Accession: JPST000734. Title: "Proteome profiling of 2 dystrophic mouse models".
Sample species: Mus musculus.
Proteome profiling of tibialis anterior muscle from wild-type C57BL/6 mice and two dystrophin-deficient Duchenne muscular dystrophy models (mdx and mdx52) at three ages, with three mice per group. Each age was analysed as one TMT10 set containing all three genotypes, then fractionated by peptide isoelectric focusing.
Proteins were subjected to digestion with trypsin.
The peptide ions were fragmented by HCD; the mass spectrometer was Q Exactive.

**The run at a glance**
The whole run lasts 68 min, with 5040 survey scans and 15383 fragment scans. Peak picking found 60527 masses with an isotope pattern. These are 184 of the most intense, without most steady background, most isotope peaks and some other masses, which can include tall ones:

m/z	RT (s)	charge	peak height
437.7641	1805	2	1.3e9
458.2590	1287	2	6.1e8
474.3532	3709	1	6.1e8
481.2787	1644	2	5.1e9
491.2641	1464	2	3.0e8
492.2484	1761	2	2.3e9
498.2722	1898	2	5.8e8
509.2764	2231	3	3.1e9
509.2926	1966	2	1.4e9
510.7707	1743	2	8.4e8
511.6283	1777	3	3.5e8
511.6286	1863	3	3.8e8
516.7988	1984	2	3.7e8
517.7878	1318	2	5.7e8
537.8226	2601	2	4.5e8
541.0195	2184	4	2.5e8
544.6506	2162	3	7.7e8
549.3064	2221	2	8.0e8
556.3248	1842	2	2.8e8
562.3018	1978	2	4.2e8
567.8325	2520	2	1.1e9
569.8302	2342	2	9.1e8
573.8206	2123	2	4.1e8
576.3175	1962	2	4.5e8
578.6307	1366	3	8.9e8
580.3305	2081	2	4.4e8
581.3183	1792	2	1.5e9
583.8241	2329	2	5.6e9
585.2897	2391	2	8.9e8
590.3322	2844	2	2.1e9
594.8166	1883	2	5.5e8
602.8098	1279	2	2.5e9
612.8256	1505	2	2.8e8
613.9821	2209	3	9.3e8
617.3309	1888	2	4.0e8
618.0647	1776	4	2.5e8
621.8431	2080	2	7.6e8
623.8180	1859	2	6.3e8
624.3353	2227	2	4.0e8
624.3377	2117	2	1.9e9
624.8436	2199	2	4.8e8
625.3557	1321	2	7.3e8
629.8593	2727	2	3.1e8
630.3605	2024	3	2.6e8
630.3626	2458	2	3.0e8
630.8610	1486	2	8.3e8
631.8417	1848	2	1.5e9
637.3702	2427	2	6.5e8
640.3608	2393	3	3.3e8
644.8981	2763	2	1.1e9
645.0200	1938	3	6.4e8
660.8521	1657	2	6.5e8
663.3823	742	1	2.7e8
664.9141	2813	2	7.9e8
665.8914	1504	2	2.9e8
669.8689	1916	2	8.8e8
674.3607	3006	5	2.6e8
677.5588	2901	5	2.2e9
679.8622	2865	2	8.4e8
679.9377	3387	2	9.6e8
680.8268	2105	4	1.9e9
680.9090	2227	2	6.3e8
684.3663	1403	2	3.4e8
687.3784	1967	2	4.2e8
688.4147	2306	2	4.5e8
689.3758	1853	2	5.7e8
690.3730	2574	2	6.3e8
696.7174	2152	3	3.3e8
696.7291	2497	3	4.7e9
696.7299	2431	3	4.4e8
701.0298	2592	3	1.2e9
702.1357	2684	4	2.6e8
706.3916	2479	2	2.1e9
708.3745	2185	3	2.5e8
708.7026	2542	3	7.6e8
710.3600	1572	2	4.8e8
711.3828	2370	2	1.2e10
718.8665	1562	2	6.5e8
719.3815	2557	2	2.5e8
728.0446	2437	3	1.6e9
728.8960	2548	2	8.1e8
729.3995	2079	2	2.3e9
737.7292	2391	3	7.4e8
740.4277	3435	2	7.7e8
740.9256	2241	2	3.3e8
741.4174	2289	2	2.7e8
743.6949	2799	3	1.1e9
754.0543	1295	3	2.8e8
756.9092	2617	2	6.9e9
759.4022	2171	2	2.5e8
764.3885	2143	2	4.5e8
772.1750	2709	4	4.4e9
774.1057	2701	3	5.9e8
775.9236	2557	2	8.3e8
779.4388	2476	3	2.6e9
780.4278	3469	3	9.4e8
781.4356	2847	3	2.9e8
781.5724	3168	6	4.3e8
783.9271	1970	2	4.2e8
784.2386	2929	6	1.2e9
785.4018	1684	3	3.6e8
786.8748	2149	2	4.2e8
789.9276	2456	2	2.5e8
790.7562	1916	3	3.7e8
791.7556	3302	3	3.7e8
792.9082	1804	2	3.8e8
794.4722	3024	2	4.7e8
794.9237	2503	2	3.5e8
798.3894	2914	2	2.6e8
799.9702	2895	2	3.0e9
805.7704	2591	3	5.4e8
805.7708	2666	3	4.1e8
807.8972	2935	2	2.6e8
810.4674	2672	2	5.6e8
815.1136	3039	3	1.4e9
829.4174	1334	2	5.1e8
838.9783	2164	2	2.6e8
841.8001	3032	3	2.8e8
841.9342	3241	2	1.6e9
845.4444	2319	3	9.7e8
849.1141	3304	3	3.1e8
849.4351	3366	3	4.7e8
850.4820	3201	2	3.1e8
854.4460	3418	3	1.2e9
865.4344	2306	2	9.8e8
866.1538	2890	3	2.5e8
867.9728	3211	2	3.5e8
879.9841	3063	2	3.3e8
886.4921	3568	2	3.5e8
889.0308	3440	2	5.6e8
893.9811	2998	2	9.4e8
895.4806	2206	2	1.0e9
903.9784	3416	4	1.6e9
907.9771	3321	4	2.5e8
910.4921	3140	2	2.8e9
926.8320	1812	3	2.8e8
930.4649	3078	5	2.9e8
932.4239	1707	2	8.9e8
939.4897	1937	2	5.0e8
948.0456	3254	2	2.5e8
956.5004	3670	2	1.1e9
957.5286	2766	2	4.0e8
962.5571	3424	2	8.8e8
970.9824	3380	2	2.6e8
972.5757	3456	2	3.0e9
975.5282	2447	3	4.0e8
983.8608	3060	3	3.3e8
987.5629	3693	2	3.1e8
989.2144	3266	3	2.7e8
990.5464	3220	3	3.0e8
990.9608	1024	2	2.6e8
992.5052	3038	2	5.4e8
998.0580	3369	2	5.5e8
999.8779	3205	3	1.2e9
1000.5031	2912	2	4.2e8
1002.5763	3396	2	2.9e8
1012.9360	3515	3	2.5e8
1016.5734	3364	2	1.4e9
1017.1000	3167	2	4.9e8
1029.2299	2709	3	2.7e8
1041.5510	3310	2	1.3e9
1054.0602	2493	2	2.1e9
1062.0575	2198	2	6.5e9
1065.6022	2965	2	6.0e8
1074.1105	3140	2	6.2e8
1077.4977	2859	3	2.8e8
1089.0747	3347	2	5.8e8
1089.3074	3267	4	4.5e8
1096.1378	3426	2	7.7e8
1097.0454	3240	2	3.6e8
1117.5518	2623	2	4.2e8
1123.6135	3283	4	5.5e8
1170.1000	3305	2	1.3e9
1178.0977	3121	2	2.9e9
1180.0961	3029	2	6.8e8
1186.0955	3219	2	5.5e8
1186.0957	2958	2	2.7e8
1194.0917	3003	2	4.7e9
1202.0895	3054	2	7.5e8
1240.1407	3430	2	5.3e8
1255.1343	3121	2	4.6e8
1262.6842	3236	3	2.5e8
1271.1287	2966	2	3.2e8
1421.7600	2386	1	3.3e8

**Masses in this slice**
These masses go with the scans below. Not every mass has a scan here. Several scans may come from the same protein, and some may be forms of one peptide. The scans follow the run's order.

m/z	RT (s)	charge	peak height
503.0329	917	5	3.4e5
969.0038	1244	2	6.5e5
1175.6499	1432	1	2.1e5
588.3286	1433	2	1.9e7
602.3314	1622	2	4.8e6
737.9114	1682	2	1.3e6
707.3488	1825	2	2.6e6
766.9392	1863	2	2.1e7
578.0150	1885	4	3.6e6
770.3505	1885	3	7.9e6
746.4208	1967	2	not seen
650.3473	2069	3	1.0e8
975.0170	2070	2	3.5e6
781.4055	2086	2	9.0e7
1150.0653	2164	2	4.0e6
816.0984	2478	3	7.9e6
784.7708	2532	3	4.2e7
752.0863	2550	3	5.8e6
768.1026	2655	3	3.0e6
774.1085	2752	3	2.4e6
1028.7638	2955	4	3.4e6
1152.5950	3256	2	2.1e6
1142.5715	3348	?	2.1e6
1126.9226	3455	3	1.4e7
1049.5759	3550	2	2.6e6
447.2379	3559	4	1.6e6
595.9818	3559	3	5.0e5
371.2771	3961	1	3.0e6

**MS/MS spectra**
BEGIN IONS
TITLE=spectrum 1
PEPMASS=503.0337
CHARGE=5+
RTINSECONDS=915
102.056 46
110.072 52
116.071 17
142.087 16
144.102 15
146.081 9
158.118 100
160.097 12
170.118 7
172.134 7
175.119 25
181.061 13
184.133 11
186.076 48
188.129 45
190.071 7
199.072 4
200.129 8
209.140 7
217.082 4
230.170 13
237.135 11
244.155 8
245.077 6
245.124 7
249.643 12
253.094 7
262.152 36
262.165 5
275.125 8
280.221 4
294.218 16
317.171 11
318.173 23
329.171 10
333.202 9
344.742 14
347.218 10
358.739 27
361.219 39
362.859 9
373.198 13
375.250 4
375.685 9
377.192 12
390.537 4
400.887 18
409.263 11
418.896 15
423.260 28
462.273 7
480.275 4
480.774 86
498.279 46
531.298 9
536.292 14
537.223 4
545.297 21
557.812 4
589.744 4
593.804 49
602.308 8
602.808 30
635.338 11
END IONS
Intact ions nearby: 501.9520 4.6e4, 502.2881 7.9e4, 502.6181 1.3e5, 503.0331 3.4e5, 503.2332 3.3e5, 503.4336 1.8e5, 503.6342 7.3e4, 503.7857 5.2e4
Ranked matches: {"[+229.1629]-K[+229.1629]EEDEDESD[-18.0106]EDDHHVSR": 0.30, "[+229.1629]-K[+229.1629]EEDEDESDED[-18.0106]DHHVSR": 0.30, "[+229.1629]-K[+229.1629]EEDEDES[-18.0106]DEDDHHVSR": 0.15, "[+229.1629]-K[+229.1629]EEDEDESDEDD[-18.0106]HHVSR": 0.05}
These differ only in where the modification sits.
Protein: Histidine rich calcium binding protein (Hrc, G5E8J6), if the peptide is right
Fragment annotation for the first candidate: 102.056 = Imm-E | 110.072 = Imm-H | 175.119 = y1 | 199.072 = int ES-H2O | 209.140 = int HV-CO | 217.082 = int ES | 230.170 = tag ion | 237.135 = int HV | 245.077 = int ED | 245.124 = y2-NH3 | 249.643 = y4(2+) | 253.094 = int DH | 262.152 = y2 | 275.125 = int HH | 294.218 = b1(2+) | 318.173 = y5(2+) | 358.739 = b2(2+) | 361.219 = y3 | 375.685 = y6(2+) | 423.260 = b3(2+) | 480.774 = b4(2+) | 498.279 = y4 | 536.292 = b5-H2O(2+) | 537.223 = y9-H2O(2+) | 545.297 = b5(2+) | 589.744 = y10(2+) | 593.804 = b6-H2O(2+) | 602.808 = b6(2+) | 635.338 = y5

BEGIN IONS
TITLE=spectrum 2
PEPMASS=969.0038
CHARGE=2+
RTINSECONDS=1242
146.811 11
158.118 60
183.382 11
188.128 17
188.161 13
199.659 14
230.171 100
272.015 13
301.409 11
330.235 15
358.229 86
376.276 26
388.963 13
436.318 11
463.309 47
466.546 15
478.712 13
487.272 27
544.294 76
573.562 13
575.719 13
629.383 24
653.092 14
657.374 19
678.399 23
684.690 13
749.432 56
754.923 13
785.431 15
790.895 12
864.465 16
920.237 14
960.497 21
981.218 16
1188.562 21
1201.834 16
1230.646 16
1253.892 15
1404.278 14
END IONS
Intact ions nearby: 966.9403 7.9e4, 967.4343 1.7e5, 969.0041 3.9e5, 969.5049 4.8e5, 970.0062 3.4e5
Ranked matches: {"[+229.1629]-QEGIQNSSDASQSK[+229.1629]": 0.99}
Protein: Xin actin-binding repeat-containing protein 2 (Xirp2, Q4U4S6)
Fragment annotation: 230.171 = tag ion | 330.235 = a1 | 358.229 = b1 | 376.276 = y1 | 463.309 = y2 | 487.272 = b2 | 544.294 = b3 | 629.383 = a4 | 657.374 = b4 | 678.399 = y4 | 749.432 = y5 | 785.431 = b5 | 864.465 = y6 | 960.497 = parent-NH3(2+) | 1188.562 = b9

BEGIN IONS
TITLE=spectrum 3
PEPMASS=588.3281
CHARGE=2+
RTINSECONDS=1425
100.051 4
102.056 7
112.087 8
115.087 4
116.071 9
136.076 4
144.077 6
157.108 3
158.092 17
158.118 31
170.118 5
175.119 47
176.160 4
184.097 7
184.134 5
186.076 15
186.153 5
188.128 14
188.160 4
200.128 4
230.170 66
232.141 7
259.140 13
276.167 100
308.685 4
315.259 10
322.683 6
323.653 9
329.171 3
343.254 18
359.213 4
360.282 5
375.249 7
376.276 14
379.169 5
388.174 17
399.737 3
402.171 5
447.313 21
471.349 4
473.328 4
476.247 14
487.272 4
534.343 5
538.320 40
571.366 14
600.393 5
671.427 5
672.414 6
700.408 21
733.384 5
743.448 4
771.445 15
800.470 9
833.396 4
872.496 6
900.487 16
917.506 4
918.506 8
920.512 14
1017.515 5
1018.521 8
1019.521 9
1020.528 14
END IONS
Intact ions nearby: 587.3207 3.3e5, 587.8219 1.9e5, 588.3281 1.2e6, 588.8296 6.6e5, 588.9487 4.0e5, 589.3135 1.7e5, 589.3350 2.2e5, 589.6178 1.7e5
Ranked matches: {"[+229.1629]-LK[+100.0160]EAETR": 0.90}
Protein: Tropomyosin alpha-1 chain (Tpm1, P58771) (or a close relative)
Fragment annotation: 102.056 = Imm-E | 112.087 = Imm-R-NH3 | 157.108 = y1-H2O | 158.092 = y1-NH3 | 175.119 = y1 | 230.170 = tag ion | 259.140 = y2-NH3 | 276.167 = y2 | 315.259 = a1 | 343.254 = b1 | 476.247 = y4 | 571.366 = b2 | 672.414 = a3 | 700.408 = b3 | 743.448 = a4 | 771.445 = b4 | 833.396 = y6 | 872.496 = a5 | 900.487 = b5

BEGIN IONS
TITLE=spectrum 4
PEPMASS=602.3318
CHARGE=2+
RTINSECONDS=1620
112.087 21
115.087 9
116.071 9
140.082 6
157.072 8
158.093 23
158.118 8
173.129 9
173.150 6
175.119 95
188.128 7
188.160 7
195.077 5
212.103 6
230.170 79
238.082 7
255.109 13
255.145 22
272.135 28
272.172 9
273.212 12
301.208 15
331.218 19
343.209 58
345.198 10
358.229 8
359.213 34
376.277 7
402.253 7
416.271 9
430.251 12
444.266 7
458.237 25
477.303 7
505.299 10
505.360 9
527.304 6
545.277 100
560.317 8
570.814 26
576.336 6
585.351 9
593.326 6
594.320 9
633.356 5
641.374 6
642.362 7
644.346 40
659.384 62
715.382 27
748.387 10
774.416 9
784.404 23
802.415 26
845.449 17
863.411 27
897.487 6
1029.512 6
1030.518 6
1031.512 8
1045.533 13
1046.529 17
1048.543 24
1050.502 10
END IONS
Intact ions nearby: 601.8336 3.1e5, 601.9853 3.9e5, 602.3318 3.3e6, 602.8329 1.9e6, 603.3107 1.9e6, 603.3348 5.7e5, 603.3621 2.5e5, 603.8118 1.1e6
Ranked matches: {"[+229.1629]-EADVASLNR": 0.99}
Protein: Tropomyosin alpha-1 chain (Tpm1, P58771) (or a close relative)
Fragment annotation: 112.087 = Imm-R-NH3 | 158.093 = y1-NH3 | 175.119 = y1 | 230.170 = tag ion | 272.135 = y2-NH3 | 331.218 = a1 | 359.213 = b1 | 430.251 = b2 | 545.277 = b3 | 560.317 = y5 | 593.326 = parent-H2O(2+) | 641.374 = y6-H2O | 642.362 = y6-NH3 | 644.346 = b4 | 659.384 = y6 | 715.382 = b5 | 774.416 = y7 | 784.404 = b6-H2O | 802.415 = b6 | 845.449 = y8 | 897.487 = b7-H2O

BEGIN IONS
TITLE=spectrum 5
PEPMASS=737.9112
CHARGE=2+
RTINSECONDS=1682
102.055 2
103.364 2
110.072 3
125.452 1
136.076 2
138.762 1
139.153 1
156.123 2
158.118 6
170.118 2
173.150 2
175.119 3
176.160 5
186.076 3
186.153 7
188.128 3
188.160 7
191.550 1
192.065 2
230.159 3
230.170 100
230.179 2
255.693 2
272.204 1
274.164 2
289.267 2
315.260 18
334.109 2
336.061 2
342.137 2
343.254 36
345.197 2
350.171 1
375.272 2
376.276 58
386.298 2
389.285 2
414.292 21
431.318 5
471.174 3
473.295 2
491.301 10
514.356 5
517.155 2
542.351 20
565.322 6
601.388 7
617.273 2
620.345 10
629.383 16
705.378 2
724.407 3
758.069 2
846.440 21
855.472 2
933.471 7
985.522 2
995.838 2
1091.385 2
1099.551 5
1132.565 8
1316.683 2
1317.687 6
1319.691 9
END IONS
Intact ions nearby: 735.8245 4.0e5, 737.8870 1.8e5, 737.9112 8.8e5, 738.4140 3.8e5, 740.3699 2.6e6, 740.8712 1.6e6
Ranked matches: {"[+229.1629]-LAQSPEEDK[+229.1629]": 0.99}
Protein: Cardiomyopathy-associated protein 5 (Cmya5, Q70KF4)
Fragment annotation: 102.055 = Imm-E | 230.170 = tag ion | 315.260 = a1 | 343.254 = b1 | 376.276 = y1 | 386.298 = a2 | 414.292 = b2 | 471.174 = int PEED | 473.295 = y2-H2O | 491.301 = y2 | 514.356 = a3 | 542.351 = b3 | 601.388 = a4 | 620.345 = y3 | 629.383 = b4 | 846.440 = y5 | 855.472 = b6 | 933.471 = y6 | 1099.551 = b8 | 1132.565 = y8

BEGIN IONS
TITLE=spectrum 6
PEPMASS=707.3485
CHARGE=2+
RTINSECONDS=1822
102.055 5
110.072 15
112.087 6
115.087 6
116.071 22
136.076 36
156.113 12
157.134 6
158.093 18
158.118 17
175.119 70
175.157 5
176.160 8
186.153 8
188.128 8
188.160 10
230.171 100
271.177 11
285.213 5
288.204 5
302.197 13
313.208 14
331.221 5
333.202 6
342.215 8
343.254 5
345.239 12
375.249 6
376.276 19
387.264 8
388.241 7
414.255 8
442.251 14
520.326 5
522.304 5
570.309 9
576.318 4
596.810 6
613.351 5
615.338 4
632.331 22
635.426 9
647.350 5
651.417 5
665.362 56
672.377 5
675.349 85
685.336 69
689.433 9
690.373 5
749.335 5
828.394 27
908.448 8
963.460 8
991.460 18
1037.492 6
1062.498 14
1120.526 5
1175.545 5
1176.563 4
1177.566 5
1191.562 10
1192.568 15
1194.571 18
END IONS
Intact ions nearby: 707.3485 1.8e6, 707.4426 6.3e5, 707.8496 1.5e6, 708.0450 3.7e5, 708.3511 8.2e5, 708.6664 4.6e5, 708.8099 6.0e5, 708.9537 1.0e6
Ranked matches: {"[+229.1629]-M[+15.9949]EQDE[+14.0157]YALR": 0.90}
Protein: Trifunctional enzyme subunit beta, mitochondrial (Hadhb, Q99JY0)
Fragment annotation: 102.055 = Imm-E | 112.087 = Imm-R-NH3 | 136.076 = Imm-Y | 158.093 = y1-NH3 | 175.119 = y1 | 230.171 = tag ion | 271.177 = y2-NH3 | 288.204 = y2 | 342.215 = y3-NH3 | 442.251 = b2-CH4SO | 522.304 = y4 | 570.309 = b3-CH4SO | 647.350 = y5-H2O | 665.362 = y5 | 675.349 = parent-CH4SO(2+) | 685.336 = b4-CH4SO | 749.335 = b4 | 828.394 = b5-CH4SO | 908.448 = y7 | 991.460 = b6-CH4SO | 1037.492 = y8 | 1062.498 = b7-CH4SO

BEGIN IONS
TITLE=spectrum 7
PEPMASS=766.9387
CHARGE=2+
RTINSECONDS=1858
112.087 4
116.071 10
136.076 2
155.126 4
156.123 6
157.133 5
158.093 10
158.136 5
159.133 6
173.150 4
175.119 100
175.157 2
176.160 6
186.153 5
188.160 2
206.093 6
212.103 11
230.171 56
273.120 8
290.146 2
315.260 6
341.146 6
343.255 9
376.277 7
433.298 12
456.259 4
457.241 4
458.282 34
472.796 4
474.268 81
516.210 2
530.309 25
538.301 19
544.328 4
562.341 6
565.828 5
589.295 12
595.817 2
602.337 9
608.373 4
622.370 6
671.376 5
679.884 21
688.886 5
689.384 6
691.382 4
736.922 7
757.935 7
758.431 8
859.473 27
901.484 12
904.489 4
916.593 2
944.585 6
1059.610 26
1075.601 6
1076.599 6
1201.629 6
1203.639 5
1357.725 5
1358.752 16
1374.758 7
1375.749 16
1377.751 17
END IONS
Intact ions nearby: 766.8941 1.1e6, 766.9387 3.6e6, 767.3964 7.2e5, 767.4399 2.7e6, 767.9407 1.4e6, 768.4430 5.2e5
Ranked matches: {"[+229.1629]-LDK[+229.1629]EN[+0.9840]AIDR": 0.50, "[+229.1629]-LDK[+229.1629]EN[+0.9840]ALDR": 0.50}
Leucine and isoleucine cannot be told apart here.
Protein: Tropomyosin alpha-1 chain (Tpm1, P58771) (or a close relative)
Fragment annotation for the first candidate: 112.087 = Imm-R-NH3 | 158.093 = y1-NH3 | 175.119 = y1 | 230.171 = tag ion | 273.120 = y2-NH3 | 290.146 = y2 | 315.260 = a1 | 343.255 = b1 | 456.259 = y4-H2O | 457.241 = y4-NH3 | 458.282 = b2 | 472.796 = b4(2+) | 474.268 = y4 | 530.309 = b5(2+) | 538.301 = y7(2+) | 565.828 = b6(2+) | 589.295 = y5 | 595.817 = y8(2+) | 602.337 = int DK[+229.1629]E | 622.370 = b7(2+) | 671.376 = b8-NH3(2+) | 679.884 = b8(2+) | 757.935 = parent-H2O(2+) | 758.431 = parent-NH3(2+) | 916.593 = a4 | 944.585 = b4 | 1059.610 = b5 | 1075.601 = y7 | 1076.599 = y7 isotope | 1358.752 = b8

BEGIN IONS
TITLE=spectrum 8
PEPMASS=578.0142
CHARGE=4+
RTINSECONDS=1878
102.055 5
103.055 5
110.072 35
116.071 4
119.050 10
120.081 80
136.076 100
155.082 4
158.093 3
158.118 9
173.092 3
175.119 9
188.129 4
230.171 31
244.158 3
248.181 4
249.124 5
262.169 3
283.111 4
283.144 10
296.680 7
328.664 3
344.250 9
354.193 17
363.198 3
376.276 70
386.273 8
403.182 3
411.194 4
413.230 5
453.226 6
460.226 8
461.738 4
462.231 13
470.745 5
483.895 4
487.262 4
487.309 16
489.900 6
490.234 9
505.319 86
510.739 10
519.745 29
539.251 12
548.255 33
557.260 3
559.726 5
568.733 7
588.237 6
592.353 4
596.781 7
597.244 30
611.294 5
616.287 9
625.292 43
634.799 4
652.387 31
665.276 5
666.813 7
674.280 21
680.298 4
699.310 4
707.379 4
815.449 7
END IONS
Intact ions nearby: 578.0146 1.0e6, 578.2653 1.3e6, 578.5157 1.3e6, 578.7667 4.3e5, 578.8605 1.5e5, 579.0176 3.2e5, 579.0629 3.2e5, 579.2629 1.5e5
Ranked matches: {"[+229.1629]-RHS[+79.9663]DTDDGPGM[+15.9949]YFEK[+229.1629]": 0.98}
Protein: Cardiomyopathy-associated protein 5 (Cmya5, Q70KF4)
Fragment annotation: 102.055 = Imm-E | 110.072 = Imm-H | 120.081 = Imm-F | 136.076 = Imm-Y | 155.082 = int GP | 230.171 = tag ion | 244.158 = y2-H2O(2+) | 262.169 = b2(2+) | 296.680 = b3-H3PO4(2+) | 354.193 = b4-H3PO4(2+) | 376.276 = y1 | 386.273 = b1 | 403.182 = b4(2+) | 462.231 = b6-H3PO4(2+) | 487.309 = y2-H2O | 505.319 = y2 | 519.745 = b7-H3PO4(2+) | 548.255 = b8-H3PO4(2+) | 559.726 = b7-H2O(2+) | 568.733 = b7(2+) | 588.237 = b8-H2O(2+) | 592.353 = b3-H3PO4 | 596.781 = b9-H3PO4(2+) | 597.244 = b8(2+) | 625.292 = b10-H3PO4(2+) | 652.387 = y3 | 665.276 = b10-H2O(2+) | 674.280 = b10(2+) | 707.379 = b4-H3PO4 | 815.449 = y4

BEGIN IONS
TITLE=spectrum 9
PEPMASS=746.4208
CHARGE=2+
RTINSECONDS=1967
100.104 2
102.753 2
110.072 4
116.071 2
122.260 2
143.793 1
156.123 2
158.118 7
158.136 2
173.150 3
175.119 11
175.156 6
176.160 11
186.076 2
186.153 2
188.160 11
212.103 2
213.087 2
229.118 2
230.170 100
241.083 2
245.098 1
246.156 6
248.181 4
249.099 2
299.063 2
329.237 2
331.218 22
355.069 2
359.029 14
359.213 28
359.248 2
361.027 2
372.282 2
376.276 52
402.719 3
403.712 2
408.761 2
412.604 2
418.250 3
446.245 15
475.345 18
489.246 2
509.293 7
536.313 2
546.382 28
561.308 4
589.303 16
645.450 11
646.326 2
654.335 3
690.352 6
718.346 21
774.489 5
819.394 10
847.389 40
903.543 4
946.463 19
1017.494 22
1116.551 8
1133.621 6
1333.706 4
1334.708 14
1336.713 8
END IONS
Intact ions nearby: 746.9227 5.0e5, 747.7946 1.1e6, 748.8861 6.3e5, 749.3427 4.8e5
Ranked matches: {"[+229.1629]-ESE[+14.0157]EEVAVK[+229.1629]": 0.90}
Protein: Histidine rich calcium binding protein (Hrc, G5E8J6)
Fragment annotation: 229.118 = int EV | 230.170 = tag ion | 331.218 = a1 | 359.213 = b1 | 359.248 = y1-NH3 | 376.276 = y1 | 418.250 = a2 | 446.245 = b2 | 475.345 = y2 | 546.382 = y3 | 561.308 = a3 | 589.303 = b3 | 645.450 = y4 | 690.352 = a4 | 718.346 = b4 | 774.489 = y5 | 819.394 = a5 | 847.389 = b5 | 903.543 = y6 | 946.463 = b6 | 1017.494 = b7 | 1133.621 = y8

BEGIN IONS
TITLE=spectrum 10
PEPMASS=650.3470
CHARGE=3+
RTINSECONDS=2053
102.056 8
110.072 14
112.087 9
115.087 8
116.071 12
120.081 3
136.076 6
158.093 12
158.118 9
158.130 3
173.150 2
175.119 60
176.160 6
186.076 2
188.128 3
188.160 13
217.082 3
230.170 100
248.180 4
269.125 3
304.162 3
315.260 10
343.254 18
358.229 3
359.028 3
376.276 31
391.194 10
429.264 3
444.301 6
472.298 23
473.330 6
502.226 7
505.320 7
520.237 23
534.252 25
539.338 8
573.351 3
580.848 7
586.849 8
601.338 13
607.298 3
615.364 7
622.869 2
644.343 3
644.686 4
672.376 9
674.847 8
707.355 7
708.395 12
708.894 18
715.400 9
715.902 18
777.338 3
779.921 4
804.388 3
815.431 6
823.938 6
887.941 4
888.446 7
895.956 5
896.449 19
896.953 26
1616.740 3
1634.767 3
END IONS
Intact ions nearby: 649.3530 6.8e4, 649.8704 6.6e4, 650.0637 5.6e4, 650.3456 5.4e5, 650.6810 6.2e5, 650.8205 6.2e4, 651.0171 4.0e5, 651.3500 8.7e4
Ranked matches: {"[+229.1629]-LEEAE[+14.0157]K[+229.1629]AADESER": 0.90}
Protein: Tropomyosin alpha-1 chain (Tpm1, P58771) (or a close relative)
Fragment annotation: 102.056 = Imm-E | 112.087 = Imm-R-NH3 | 158.093 = y1-NH3 | 175.119 = y1 | 230.170 = tag ion | 304.162 = y2 | 315.260 = a1 | 343.254 = b1 | 391.194 = y3 | 444.301 = a2 | 472.298 = b2 | 502.226 = y4-H2O | 520.237 = y4 | 573.351 = a3 | 586.849 = b6(2+) | 601.338 = b3 | 615.364 = int K[+229.1629]AAD | 644.343 = parent-H2O(3+) | 672.376 = b4 | 674.847 = y10(2+) | 715.400 = b9(2+) | 777.338 = y7 | 779.921 = b10(2+) | 815.431 = b5

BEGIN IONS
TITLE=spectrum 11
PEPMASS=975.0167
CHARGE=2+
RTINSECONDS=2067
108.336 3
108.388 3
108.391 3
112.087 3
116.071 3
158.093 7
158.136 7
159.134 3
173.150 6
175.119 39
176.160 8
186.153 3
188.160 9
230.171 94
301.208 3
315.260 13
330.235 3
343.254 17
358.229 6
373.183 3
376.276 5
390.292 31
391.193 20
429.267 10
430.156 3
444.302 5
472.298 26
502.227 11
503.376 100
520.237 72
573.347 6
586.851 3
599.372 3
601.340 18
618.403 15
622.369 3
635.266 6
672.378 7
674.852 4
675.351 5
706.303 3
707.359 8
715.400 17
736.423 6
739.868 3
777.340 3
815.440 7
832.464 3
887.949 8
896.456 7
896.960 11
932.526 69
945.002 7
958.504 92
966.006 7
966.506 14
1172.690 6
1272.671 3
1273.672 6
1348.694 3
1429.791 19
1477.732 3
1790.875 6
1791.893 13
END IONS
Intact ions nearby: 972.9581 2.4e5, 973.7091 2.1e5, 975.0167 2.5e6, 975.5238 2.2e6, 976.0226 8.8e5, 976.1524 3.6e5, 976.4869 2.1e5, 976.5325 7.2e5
The same neutral mass as scan 10, at another charge and at about the same time. The peaks in common include scan 10's b5, b6(2+), b9(2+), y1, y3, y4, y7 and y10(2+).
Ranked matches: {"[+229.1629]-LEEAE[+14.0157]K[+229.1629]AADESER": 0.90}
Protein: Tropomyosin alpha-1 chain (Tpm1, P58771) (or a close relative)
Fragment annotation: 112.087 = Imm-R-NH3 | 158.093 = y1-NH3 | 175.119 = y1 | 230.171 = tag ion | 315.260 = a1 | 343.254 = b1 | 373.183 = y3-H2O | 391.193 = y3 | 444.302 = a2 | 472.298 = b2 | 502.227 = y4-H2O | 520.237 = y4 | 573.347 = a3 | 586.851 = b6(2+) | 601.340 = b3 | 622.369 = b7(2+) | 635.266 = y5 | 672.378 = b4 | 674.852 = y10(2+) | 675.351 = y10(2+) isotope | 706.303 = y6 | 715.400 = b9(2+) | 777.340 = y7 | 815.440 = b5 | 966.006 = parent-H2O(2+) | 966.506 = parent-NH3(2+) | 1172.690 = b6 | 1348.694 = y10 | 1429.791 = b9 | 1477.732 = y11

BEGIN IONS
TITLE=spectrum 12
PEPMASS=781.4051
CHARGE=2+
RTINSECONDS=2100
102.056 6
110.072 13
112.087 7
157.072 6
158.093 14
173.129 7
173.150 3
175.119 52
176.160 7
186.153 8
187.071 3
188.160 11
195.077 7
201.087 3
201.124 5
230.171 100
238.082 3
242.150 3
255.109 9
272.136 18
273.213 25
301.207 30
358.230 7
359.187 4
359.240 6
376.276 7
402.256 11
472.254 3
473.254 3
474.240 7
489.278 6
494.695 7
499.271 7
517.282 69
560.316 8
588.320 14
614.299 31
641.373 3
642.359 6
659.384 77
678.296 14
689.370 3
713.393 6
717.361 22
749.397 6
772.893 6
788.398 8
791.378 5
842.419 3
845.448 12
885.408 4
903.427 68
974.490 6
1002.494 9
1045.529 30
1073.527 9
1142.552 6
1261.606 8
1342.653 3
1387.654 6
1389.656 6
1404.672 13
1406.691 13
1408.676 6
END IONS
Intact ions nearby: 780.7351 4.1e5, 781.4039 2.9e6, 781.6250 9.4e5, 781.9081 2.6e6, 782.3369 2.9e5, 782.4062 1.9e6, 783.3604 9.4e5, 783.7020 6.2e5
Compared with scan 4, the neutral mass is about 358.15 Da heavier. Shared peaks include scan 4's y1, y5, y6 and y8. Shifted by that mass: that scan's b1 to 717.361 (b5 here), b2 to 788.398 (b6 here), b3 to 903.427 (b7 here), b4 to 1002.494 (b8 here), b5 to 1073.527 (b9 here).
Ranked matches: {"[+229.1629]-ATDAEADVASLNR": 0.99}
Protein: Tropomyosin alpha-1 chain (Tpm1, P58771) (or a close relative)
Fragment annotation: 102.056 = Imm-E | 112.087 = Imm-R-NH3 | 158.093 = y1-NH3 | 173.129 = int SL-CO | 175.119 = y1 | 187.071 = int DA | 201.087 = int AE | 201.124 = int SL | 230.171 = tag ion | 272.136 = y2-NH3 | 273.213 = a1 | 301.207 = b1 | 402.256 = b2 | 472.254 = y4-NH3 | 489.278 = y4 | 499.271 = b3-H2O | 517.282 = b3 | 560.316 = y5 | 588.320 = b4 | 641.373 = y6-H2O | 642.359 = y6-NH3 | 659.384 = y6 | 689.370 = a5 | 717.361 = b5 | 772.893 = parent-NH3(2+) | 788.398 = b6 | 845.448 = y8 | 885.408 = b7-H2O | 903.427 = b7 | 974.490 = y9 | 1002.494 = b8 | 1045.529 = y10 | 1073.527 = b9 | 1142.552 = b10-H2O | 1261.606 = y12

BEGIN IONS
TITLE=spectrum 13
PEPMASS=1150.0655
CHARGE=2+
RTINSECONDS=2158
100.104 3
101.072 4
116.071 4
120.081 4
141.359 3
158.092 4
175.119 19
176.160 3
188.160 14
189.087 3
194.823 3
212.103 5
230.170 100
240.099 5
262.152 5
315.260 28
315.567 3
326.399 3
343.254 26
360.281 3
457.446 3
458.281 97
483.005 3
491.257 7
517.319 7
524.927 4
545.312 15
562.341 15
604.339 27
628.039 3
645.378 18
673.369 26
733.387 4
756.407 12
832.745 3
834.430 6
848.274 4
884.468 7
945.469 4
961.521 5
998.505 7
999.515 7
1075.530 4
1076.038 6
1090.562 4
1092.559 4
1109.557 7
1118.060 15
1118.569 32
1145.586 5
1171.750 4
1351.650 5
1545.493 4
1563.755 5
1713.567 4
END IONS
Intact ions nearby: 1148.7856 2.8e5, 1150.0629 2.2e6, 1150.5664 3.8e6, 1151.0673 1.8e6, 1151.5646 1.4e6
Ranked matches: {"[+229.1629]-LDSQM[+15.9949]QNFQQTEIQTSR": 0.99}
Protein: Xin actin-binding repeat-containing protein 2 (Xirp2, Q4U4S6)
Fragment annotation: 101.072 = Imm-Q | 120.081 = Imm-F | 158.092 = y1-NH3 | 175.119 = y1 | 189.087 = int TS | 230.170 = tag ion | 262.152 = y2 | 315.260 = a1 | 343.254 = b1 | 458.281 = b2 | 491.257 = y4 | 517.319 = a3 | 545.312 = b3 | 604.339 = y5 | 645.378 = a4 | 673.369 = b4 | 733.387 = y6 | 756.407 = b5-CH4SO | 834.430 = y7 | 884.468 = b6-CH4SO | 945.469 = y8-NH3 | 998.505 = b7-CH4SO | 999.515 = b7-CH4SO isotope | 1090.562 = y9 | 1118.060 = parent-CH4SO(2+) | 1118.569 = parent-CH4SO(2+) isotope | 1145.586 = b8-CH4SO | 1351.650 = y11

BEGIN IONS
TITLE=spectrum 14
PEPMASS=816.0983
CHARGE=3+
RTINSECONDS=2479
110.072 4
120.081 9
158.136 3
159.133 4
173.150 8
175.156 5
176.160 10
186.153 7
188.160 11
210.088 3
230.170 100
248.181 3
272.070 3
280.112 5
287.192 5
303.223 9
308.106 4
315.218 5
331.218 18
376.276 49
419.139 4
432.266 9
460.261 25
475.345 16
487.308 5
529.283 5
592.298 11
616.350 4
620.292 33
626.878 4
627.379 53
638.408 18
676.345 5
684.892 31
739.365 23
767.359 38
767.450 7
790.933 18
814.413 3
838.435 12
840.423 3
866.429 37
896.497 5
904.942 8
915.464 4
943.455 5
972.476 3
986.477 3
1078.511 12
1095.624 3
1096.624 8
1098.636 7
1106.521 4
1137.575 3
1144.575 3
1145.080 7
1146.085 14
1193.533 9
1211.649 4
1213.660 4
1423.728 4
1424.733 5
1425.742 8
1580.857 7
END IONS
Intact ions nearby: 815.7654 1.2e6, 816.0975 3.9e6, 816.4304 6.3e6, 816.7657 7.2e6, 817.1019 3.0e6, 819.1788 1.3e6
Ranked matches: {"[+229.1629]-TEC[+57.0215]FVPDDK[+229.1629]EEYVK[+229.1629]": 0.99}
Protein: Myosin-6 (Myh6, Q02566)
Fragment annotation: 120.081 = Imm-F | 230.170 = tag ion | 280.112 = int C[+57.0215]F-CO | 303.223 = a1 | 308.106 = int C[+57.0215]F | 331.218 = b1 | 376.276 = y1 | 432.266 = a2 | 460.261 = b2 | 475.345 = y2 | 487.308 = int K[+229.1629]E | 592.298 = a3 | 616.350 = int K[+229.1629]EE | 620.292 = b3 | 627.379 = y6(2+) | 638.408 = y3 | 684.892 = y7(2+) | 739.365 = a4 | 767.359 = b4 | 767.450 = y4 | 790.933 = y9(2+) | 814.413 = int PDDK[+229.1629]E | 838.435 = a5 | 840.423 = b10(2+) | 866.429 = b5 | 896.497 = y5 | 904.942 = b11(2+) | 943.455 = int PDDK[+229.1629]EE | 986.477 = b12(2+) | 1078.511 = b7 | 1193.533 = b8 | 1580.857 = y9

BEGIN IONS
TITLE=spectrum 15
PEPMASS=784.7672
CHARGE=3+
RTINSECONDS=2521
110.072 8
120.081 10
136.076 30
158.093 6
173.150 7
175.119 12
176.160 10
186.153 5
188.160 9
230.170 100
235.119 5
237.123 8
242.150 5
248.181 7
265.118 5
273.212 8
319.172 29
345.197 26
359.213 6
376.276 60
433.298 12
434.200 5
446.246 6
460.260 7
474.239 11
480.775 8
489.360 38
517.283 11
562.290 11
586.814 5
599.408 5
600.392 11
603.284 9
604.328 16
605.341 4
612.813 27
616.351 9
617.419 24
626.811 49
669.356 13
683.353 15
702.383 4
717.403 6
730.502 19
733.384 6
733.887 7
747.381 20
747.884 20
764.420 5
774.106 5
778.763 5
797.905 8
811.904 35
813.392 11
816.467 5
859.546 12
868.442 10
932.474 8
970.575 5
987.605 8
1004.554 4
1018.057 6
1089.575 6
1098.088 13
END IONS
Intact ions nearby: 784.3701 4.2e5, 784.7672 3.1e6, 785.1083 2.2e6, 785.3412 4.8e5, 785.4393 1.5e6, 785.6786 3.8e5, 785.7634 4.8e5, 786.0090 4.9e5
Ranked matches: {"[+229.1629]-DEEK[+229.1629]M[+31.9898]ELQEIQLK[+229.1629]": 0.45, "[+229.1629]-DEEK[+229.1629]M[+31.9898]EIQEIQLK[+229.1629]": 0.45}
Leucine and isoleucine cannot be told apart here.
Protein: Tropomyosin alpha-1 chain (Tpm1, P58771) (or a close relative)
Fragment annotation for the first candidate: 230.170 = tag ion | 242.150 = int LQ | 345.197 = b1 | 376.276 = y1 | 446.246 = a2 | 474.239 = b2 | 480.775 = b4(2+) | 489.360 = y2 | 562.290 = b5(2+) | 599.408 = y3-H2O | 600.392 = y3-NH3 | 603.284 = b3 | 616.351 = int EEK[+229.1629] | 617.419 = y3 | 626.811 = b6(2+) | 683.353 = b7(2+) | 730.502 = y4 | 747.381 = b8(2+) | 747.884 = b8(2+) isotope | 778.763 = parent-H2O(3+) | 811.904 = b9(2+) | 859.546 = y5 | 868.442 = b10(2+) | 932.474 = b11(2+) | 970.575 = y6-NH3 | 987.605 = y6 | 1004.554 = y12(2+)

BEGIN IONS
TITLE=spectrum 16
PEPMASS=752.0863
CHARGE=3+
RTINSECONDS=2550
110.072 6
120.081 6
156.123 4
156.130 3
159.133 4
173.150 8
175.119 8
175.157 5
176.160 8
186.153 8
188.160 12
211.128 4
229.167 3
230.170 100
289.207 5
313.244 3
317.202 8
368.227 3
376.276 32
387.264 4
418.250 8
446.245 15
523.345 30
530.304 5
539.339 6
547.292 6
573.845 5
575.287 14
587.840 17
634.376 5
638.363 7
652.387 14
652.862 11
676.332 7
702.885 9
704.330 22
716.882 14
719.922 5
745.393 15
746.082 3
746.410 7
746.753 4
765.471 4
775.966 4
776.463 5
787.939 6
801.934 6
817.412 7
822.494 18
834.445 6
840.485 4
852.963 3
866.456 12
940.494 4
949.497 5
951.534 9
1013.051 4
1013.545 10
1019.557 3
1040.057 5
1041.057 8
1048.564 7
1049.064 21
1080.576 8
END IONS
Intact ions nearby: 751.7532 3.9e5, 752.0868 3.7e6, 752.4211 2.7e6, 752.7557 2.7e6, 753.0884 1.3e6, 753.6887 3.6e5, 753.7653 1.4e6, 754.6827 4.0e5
Ranked matches: {"[+229.1629]-SEEQ[+0.9840]LK[+229.1629]EEGIEFK[+229.1629]": 0.99}
Protein: Dihydrolipoyl dehydrogenase, mitochondrial (Dld, O08749)
Fragment annotation: 120.081 = Imm-F | 230.170 = tag ion | 289.207 = a1 | 317.202 = b1 | 376.276 = y1 | 418.250 = a2 | 446.245 = b2 | 523.345 = y2 | 547.292 = a3 | 575.287 = b3 | 587.840 = b6(2+) | 634.376 = y3-H2O | 652.387 = y3 | 676.332 = a4 | 704.330 = b4 | 716.882 = b8(2+) | 745.393 = b9(2+) | 746.082 = parent-H2O(3+) | 746.410 = parent-NH3(3+) | 765.471 = y4 | 775.966 = y9(2+) | 776.463 = y9(2+) isotope | 801.934 = b10(2+) | 817.412 = b5 | 822.494 = y5 | 840.485 = y10(2+) | 866.456 = b11(2+) | 951.534 = y6 | 1080.576 = y7

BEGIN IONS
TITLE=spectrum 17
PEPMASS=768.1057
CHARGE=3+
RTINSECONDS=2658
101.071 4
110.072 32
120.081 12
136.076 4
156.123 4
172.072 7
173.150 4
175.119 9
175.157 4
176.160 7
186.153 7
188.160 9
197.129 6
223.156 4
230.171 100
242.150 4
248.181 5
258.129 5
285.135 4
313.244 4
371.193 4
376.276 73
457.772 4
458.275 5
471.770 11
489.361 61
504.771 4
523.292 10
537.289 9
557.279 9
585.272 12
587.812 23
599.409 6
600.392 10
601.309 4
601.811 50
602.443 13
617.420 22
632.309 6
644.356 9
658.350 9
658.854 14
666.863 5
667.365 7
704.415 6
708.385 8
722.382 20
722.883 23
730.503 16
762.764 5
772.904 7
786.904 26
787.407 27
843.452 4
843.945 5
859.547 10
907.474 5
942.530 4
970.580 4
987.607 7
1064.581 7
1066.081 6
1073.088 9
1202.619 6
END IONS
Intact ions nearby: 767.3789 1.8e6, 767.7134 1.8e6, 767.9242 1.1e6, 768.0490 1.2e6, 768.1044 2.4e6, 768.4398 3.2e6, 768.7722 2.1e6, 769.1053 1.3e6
Ranked matches: {"[+229.1629]-D[-18.0106]EEK[+229.1629]MELQEIQLK[+229.1629]": 0.40, "[+229.1629]-D[-18.0106]EEK[+229.1629]MEIQEIQLK[+229.1629]": 0.40, "[+229.1629]-DE[-18.0106]EK[+229.1629]MELQEIQLK[+229.1629]": 0.05, "[+229.1629]-DEE[-18.0106]K[+229.1629]MELQEIQLK[+229.1629]": 0.05}
Protein: Tropomyosin alpha-1 chain (Tpm1, P58771) (or a close relative)
Fragment annotation for the first candidate: 101.071 = Imm-Q | 230.171 = tag ion | 242.150 = int LQ | 371.193 = int ELQ | 376.276 = y1 | 471.770 = b4(2+) | 489.361 = y2 | 537.289 = b5(2+) | 557.279 = a3 | 585.272 = b3 | 599.409 = y3-H2O | 600.392 = y3-NH3 | 601.811 = b6(2+) | 617.420 = y3 | 658.350 = b7(2+) | 658.854 = b7(2+) isotope | 722.382 = b8(2+) | 722.883 = b8(2+) isotope | 730.503 = y4 | 786.904 = b9(2+) | 787.407 = b9(2+) isotope | 843.452 = b10(2+) | 859.547 = y5 | 907.474 = b11(2+) | 942.530 = b4 | 970.580 = y6-NH3 | 987.607 = y6 | 1202.619 = b6

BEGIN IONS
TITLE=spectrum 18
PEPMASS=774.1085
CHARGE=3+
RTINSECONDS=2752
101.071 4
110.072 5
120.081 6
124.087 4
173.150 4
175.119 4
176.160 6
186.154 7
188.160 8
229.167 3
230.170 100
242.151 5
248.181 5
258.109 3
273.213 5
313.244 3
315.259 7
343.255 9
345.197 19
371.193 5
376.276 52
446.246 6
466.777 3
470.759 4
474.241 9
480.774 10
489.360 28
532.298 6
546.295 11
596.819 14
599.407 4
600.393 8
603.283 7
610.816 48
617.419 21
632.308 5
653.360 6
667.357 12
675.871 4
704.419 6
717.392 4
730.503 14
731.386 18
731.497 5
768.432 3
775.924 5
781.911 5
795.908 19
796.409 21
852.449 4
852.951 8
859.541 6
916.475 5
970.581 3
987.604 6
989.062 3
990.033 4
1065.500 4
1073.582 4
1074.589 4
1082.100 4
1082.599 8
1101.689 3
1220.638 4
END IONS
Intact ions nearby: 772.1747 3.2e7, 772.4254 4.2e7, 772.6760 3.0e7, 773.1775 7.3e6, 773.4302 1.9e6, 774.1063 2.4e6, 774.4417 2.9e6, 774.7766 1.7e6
Ranked matches: {"[+229.1629]-DEEK[+229.1629]MELQEIQLK[+229.1629]": 0.50, "[+229.1629]-DEEK[+229.1629]MEIQEIQLK[+229.1629]": 0.50}
Leucine and isoleucine cannot be told apart here.
Protein: Tropomyosin alpha-1 chain (Tpm1, P58771) (or a close relative)
Fragment annotation for the first candidate: 101.071 = Imm-Q | 230.170 = tag ion | 242.151 = int LQ | 258.109 = int QE | 345.197 = b1 | 371.193 = int ELQ | 376.276 = y1 | 446.246 = a2 | 474.241 = b2 | 480.774 = b4(2+) | 489.360 = y2 | 546.295 = b5(2+) | 599.407 = y3-H2O | 600.393 = y3-NH3 | 603.283 = b3 | 610.816 = b6(2+) | 617.419 = y3 | 667.357 = b7(2+) | 730.503 = y4 | 731.386 = b8(2+) | 768.432 = parent-NH3(3+) | 795.908 = b9(2+) | 796.409 = b9(2+) isotope | 852.449 = b10(2+) | 859.541 = y5 | 916.475 = b11(2+) | 970.581 = y6-NH3 | 987.604 = y6

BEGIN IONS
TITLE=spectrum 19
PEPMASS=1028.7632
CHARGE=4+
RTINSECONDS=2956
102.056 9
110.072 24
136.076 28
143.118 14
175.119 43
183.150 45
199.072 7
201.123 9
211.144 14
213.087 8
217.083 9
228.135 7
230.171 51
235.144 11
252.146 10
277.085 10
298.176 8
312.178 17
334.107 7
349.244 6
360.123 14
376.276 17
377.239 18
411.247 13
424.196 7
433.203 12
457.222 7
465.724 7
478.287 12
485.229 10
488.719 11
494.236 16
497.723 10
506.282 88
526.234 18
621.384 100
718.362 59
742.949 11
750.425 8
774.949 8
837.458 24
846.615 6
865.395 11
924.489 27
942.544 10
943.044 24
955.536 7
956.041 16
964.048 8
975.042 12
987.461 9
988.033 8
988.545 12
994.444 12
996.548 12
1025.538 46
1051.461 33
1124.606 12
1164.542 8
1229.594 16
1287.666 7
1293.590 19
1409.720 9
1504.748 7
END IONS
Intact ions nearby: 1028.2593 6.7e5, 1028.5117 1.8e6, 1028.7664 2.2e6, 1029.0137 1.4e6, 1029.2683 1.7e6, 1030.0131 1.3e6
Ranked matches: {"[+229.1629]-FEPDM[+15.9949]EGLEPISTEK[+229.1629]TEQASEYVTSSEPIVHR isolated at M+2": 0.65, "[+229.1629]-FEPDM[+15.9949]EGLEPISTEK[+229.1629]TEQ[+0.9840]ASEYVTSSEPIVHR isolated at M+1": 0.30}
Deamidation and a 13C precursor both add about 1 Da.
Protein: Cardiomyopathy-associated protein 5 (Cmya5, Q70KF4)
Fragment annotation for the first candidate: 102.056 = Imm-E | 110.072 = Imm-H | 136.076 = Imm-Y | 175.119 = y1 | 183.150 = int PI-CO | 199.072 = int SE-H2O | 201.123 = int IS | 211.144 = int PI | 213.087 = int PD | 217.083 = int SE | 230.171 = tag ion | 277.085 = int M[+15.9949]E | 298.176 = int PIS | 312.178 = y2 | 334.107 = int M[+15.9949]EG | 349.244 = a1 | 360.123 = int PDM[+15.9949] | 377.239 = b1 | 411.247 = y3 | 478.287 = a2 | 506.282 = b2 | 621.384 = y5 | 718.362 = b4 | 750.425 = y6 | 837.458 = y7 | 865.395 = b5 | 924.489 = y8 | 987.461 = b7-CH4SO | 994.444 = b6 | 1025.538 = y9 | 1051.461 = b7 | 1124.606 = y10 | 1164.542 = b8 | 1229.594 = b9-CH4SO | 1287.666 = y11 | 1293.590 = b9

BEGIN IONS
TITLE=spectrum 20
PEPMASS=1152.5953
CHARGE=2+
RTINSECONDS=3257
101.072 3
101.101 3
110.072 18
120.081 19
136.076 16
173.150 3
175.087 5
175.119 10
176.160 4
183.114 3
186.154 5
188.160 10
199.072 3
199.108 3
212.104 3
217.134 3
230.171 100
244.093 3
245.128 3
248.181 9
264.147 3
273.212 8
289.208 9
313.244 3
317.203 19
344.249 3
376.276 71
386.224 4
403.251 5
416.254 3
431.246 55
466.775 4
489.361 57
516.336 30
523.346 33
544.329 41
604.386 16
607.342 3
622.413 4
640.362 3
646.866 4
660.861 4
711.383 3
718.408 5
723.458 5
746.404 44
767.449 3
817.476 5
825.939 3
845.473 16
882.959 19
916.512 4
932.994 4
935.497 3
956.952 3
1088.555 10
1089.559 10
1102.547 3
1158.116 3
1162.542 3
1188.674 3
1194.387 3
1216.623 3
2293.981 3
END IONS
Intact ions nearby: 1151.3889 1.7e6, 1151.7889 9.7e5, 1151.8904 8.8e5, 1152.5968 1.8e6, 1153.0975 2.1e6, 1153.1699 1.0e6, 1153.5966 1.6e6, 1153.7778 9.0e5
Ranked matches: {"[+229.1629]-SNIW[+15.9949]VAGDAAC[+57.0215]FYDIK[+229.1629]": 0.90}
Protein: Apoptosis-inducing factor 1, mitochondrial (Aifm1, Q9Z0X1)
Fragment annotation: 120.081 = Imm-F | 136.076 = Imm-Y | 230.171 = tag ion | 244.093 = int AGD | 289.208 = a1 | 317.203 = b1 | 376.276 = y1 | 403.251 = a2 | 431.246 = b2 | 489.361 = y2 | 516.336 = a3 | 544.329 = b3 | 604.386 = y3 | 718.408 = a4 | 746.404 = b4 | 767.449 = y4 | 817.476 = a5 | 845.473 = b5 | 916.512 = b6 | 1088.555 = b8 | 1089.559 = b8 isotope | 1216.623 = y8

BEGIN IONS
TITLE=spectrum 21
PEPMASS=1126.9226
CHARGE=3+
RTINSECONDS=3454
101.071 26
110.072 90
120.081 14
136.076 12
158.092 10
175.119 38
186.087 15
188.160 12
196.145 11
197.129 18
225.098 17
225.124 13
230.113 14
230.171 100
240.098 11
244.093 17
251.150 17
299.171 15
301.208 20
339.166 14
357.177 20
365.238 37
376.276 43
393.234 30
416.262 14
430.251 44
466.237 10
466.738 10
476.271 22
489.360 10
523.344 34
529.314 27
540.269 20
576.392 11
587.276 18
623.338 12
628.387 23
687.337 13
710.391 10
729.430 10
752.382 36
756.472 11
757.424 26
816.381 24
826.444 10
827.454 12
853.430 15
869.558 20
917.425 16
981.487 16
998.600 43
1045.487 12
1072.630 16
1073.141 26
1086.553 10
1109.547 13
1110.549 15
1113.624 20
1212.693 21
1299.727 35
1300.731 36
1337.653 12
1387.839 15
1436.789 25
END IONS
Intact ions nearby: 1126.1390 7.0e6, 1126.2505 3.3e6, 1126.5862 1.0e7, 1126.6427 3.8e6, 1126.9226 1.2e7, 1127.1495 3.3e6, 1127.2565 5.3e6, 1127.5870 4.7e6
Ranked matches: {"[+229.1629]-YM[+15.9949]FETQQLDQLGQLHSVDELNLLQLR isolated at M+2": 0.98}
Protein: Xin actin-binding repeat-containing protein 2 (Xirp2, Q4U4S6)
Fragment annotation: 101.071 = Imm-Q | 110.072 = Imm-H | 120.081 = Imm-F | 136.076 = Imm-Y | 158.092 = y1-NH3 | 175.119 = y1 | 230.171 = tag ion | 299.171 = int QLG | 357.177 = int QLD | 365.238 = a1 | 393.234 = b1 | 416.262 = y3 | 476.271 = b2-CH4SO | 540.269 = b2 | 623.338 = b3-CH4SO | 687.337 = b3 | 752.382 = b4-CH4SO | 756.472 = y6 | 816.381 = b4 | 853.430 = b5-CH4SO | 869.558 = y7 | 917.425 = b5 | 981.487 = b6-CH4SO | 998.600 = y8 | 1045.487 = b6 | 1109.547 = b7-CH4SO | 1110.549 = b7-CH4SO isotope | 1113.624 = y9 | 1212.693 = y10 | 1299.727 = y11 | 1300.731 = y11 isotope | 1337.653 = b9-CH4SO | 1436.789 = y12

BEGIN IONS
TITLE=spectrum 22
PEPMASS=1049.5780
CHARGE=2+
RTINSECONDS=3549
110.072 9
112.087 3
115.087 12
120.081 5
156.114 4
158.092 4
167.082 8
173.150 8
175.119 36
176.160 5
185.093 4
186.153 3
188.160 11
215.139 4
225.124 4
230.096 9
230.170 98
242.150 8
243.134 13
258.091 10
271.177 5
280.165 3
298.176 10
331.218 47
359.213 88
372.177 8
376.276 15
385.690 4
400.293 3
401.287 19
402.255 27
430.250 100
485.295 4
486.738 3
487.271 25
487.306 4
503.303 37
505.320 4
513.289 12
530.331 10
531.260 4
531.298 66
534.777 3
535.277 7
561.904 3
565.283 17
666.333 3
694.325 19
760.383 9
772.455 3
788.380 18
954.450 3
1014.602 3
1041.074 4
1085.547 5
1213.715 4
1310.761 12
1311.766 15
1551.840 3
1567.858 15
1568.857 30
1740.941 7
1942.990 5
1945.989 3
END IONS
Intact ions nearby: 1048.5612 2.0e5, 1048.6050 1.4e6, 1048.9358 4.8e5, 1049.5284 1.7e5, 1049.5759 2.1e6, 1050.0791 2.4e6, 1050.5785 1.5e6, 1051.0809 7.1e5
Ranked matches: {"[+229.1629]-EATPC[+57.0215]PSILQLEELLR": 0.99}
Protein: Dual specificity protein phosphatase 13A (Dusp13a, Q6B8I0)
Fragment annotation: 112.087 = Imm-R-NH3 | 158.092 = y1-NH3 | 167.082 = int PS-H2O | 175.119 = y1 | 185.093 = int PS | 215.139 = int LE-CO | 225.124 = int LE-H2O | 230.096 = int PC[+57.0215]-CO | 230.170 = tag ion | 242.150 = int LQ | 243.134 = int LE | 258.091 = int PC[+57.0215] | 271.177 = y2-NH3 | 280.165 = int PSI-H2O | 298.176 = int PSI | 331.218 = a1 | 359.213 = b1 | 372.177 = int LEE | 401.287 = y3 | 402.255 = a2 | 430.250 = b2 | 503.303 = a3 | 513.289 = b3-H2O | 530.331 = y4 | 531.298 = b3 | 760.383 = a5 | 772.455 = y6 | 788.380 = b5 | 954.450 = b7-H2O | 1041.074 = parent-NH3(2+) | 1085.547 = b8 | 1213.715 = y10 | 1310.761 = y11 | 1311.766 = y11 isotope | 1567.858 = y13

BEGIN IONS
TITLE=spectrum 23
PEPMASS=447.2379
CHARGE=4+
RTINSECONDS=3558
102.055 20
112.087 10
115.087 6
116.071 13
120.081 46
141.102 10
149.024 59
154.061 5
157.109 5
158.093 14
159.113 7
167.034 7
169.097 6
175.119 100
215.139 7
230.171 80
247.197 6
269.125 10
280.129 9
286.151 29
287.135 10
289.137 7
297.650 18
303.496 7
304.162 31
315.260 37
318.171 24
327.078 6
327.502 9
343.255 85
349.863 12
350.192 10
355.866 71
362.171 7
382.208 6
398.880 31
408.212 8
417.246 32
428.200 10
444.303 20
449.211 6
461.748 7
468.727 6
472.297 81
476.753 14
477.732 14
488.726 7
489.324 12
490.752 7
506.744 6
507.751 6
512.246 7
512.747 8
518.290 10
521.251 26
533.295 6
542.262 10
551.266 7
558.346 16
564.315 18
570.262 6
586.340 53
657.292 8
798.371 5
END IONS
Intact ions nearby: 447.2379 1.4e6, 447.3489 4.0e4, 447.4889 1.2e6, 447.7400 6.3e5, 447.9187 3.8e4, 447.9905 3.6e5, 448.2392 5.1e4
Ranked matches: {"[+229.1629]-LENVSVALEFLER, carrying a calcium ion in place of two protons (+37.947 Da) at an undetermined site": 0.90}
Protein: Filamin-C (Flnc, Q8VHX6)
Fragment annotation: 102.055 = Imm-E | 112.087 = Imm-R-NH3 | 120.081 = Imm-F | 157.109 = y1-H2O | 158.093 = y1-NH3 | 175.119 = y1 | 230.171 = tag ion | 286.151 = y2-H2O | 287.135 = y2-NH3 | 304.162 = y2 | 315.260 = a1 | 343.255 = b1 | 417.246 = y3 | 444.303 = a2 | 449.211 = y7-H2O(2+) | 472.297 = b2 | 507.751 = y8(2+) | 542.262 = y9-H2O(2+) | 551.266 = y9(2+) | 558.346 = a3 | 564.315 = y4 | 586.340 = b3

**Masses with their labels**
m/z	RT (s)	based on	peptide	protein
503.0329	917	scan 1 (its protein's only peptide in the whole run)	[+229.1629]-K[+229.1629]EEDEDESD[-18.0106]EDDHHVSR (only a guess)	Hrc, if the peptide is right (rests on one peptide)
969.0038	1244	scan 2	[+229.1629]-QEGIQNSSDASQSK[+229.1629]	Xirp2
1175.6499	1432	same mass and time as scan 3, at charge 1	[+229.1629]-LK[+100.0160]EAETR	Tpm1 (or a close relative)
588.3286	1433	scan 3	[+229.1629]-LK[+100.0160]EAETR	Tpm1 (or a close relative)
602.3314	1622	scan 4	[+229.1629]-EADVASLNR	Tpm1 (or a close relative)
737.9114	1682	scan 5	[+229.1629]-LAQSPEEDK[+229.1629]	Cmya5
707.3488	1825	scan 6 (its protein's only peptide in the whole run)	[+229.1629]-M[+15.9949]EQDE[+14.0157]YALR	Hadhb (rests on one peptide)
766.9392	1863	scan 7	[+229.1629]-LDK[+229.1629]EN[+0.9840]AIDR (I or L uncertain)	Tpm1 (or a close relative)
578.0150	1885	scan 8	[+229.1629]-RHS[+79.9663]DTDDGPGM[+15.9949]YFEK[+229.1629]	Cmya5
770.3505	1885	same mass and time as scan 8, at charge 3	[+229.1629]-RHS[+79.9663]DTDDGPGM[+15.9949]YFEK[+229.1629]	Cmya5
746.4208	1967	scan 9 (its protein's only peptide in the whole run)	[+229.1629]-ESE[+14.0157]EEVAVK[+229.1629]	Hrc (rests on one peptide)
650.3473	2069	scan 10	[+229.1629]-LEEAE[+14.0157]K[+229.1629]AADESER	Tpm1 (or a close relative)
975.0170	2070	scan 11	[+229.1629]-LEEAE[+14.0157]K[+229.1629]AADESER	Tpm1 (or a close relative)
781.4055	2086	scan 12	[+229.1629]-ATDAEADVASLNR	Tpm1 (or a close relative)
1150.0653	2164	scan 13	[+229.1629]-LDSQM[+15.9949]QNFQQTEIQTSR	Xirp2
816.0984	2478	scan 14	[+229.1629]-TEC[+57.0215]FVPDDK[+229.1629]EEYVK[+229.1629]	Myh6
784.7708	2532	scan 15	[+229.1629]-DEEK[+229.1629]M[+31.9898]ELQEIQLK[+229.1629] (I or L uncertain)	Tpm1 (or a close relative)
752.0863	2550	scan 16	[+229.1629]-SEEQ[+0.9840]LK[+229.1629]EEGIEFK[+229.1629]	Dld
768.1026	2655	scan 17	[+229.1629]-D[-18.0106]EEK[+229.1629]MELQEIQLK[+229.1629] (site uncertain)	Tpm1 (or a close relative)
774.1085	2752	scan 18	[+229.1629]-DEEK[+229.1629]MELQEIQLK[+229.1629] (I or L uncertain)	Tpm1 (or a close relative)
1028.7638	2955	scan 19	[+229.1629]-FEPDM[+15.9949]EGLEPISTEK[+229.1629]TEQASEYVTSSEPIVHR isolated at M+2 (uncertain)	Cmya5
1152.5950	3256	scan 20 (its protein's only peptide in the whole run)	[+229.1629]-SNIW[+15.9949]VAGDAAC[+57.0215]FYDIK[+229.1629]	Aifm1 (rests on one peptide)
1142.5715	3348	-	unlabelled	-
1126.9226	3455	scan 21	[+229.1629]-YM[+15.9949]FETQQLDQLGQLHSVDELNLLQLR isolated at M+2	Xirp2
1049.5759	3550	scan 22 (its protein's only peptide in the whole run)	[+229.1629]-EATPC[+57.0215]PSILQLEELLR	Dusp13a (rests on one peptide)
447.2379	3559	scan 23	[+229.1629]-LENVSVALEFLER with a calcium ion in place of two protons (+37.947 Da) (unlocalised)	Flnc
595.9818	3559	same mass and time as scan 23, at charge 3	[+229.1629]-LENVSVALEFLER + a calcium ion in place of two protons (+37.947 Da) (site open)	Flnc
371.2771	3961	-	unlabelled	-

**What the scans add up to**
- Scans 2, 13 and 21: 3 peptides of Xin actin-binding repeat-containing protein 2 (Xirp2, Q4U4S6). These scans cover residues 465-490, 2398-2411 and 2602-2618 of its 3784 residues.
- Scans 3, 4, 7, 10, 11, 12, 15, 17 and 18: 6 peptides of Tropomyosin alpha-1 chain (Tpm1, P58771). These scans cover residues 13-21, 78-90, 113-125, 137-149 and 232-238 of its 284 residues. Each could also come from a close relative.
- Scans 5, 8 and 19: 3 peptides of Cardiomyopathy-associated protein 5 (Cmya5, Q70KF4). These scans cover residues 286-294, 451-482 and 2903-2917 of its 3739 residues.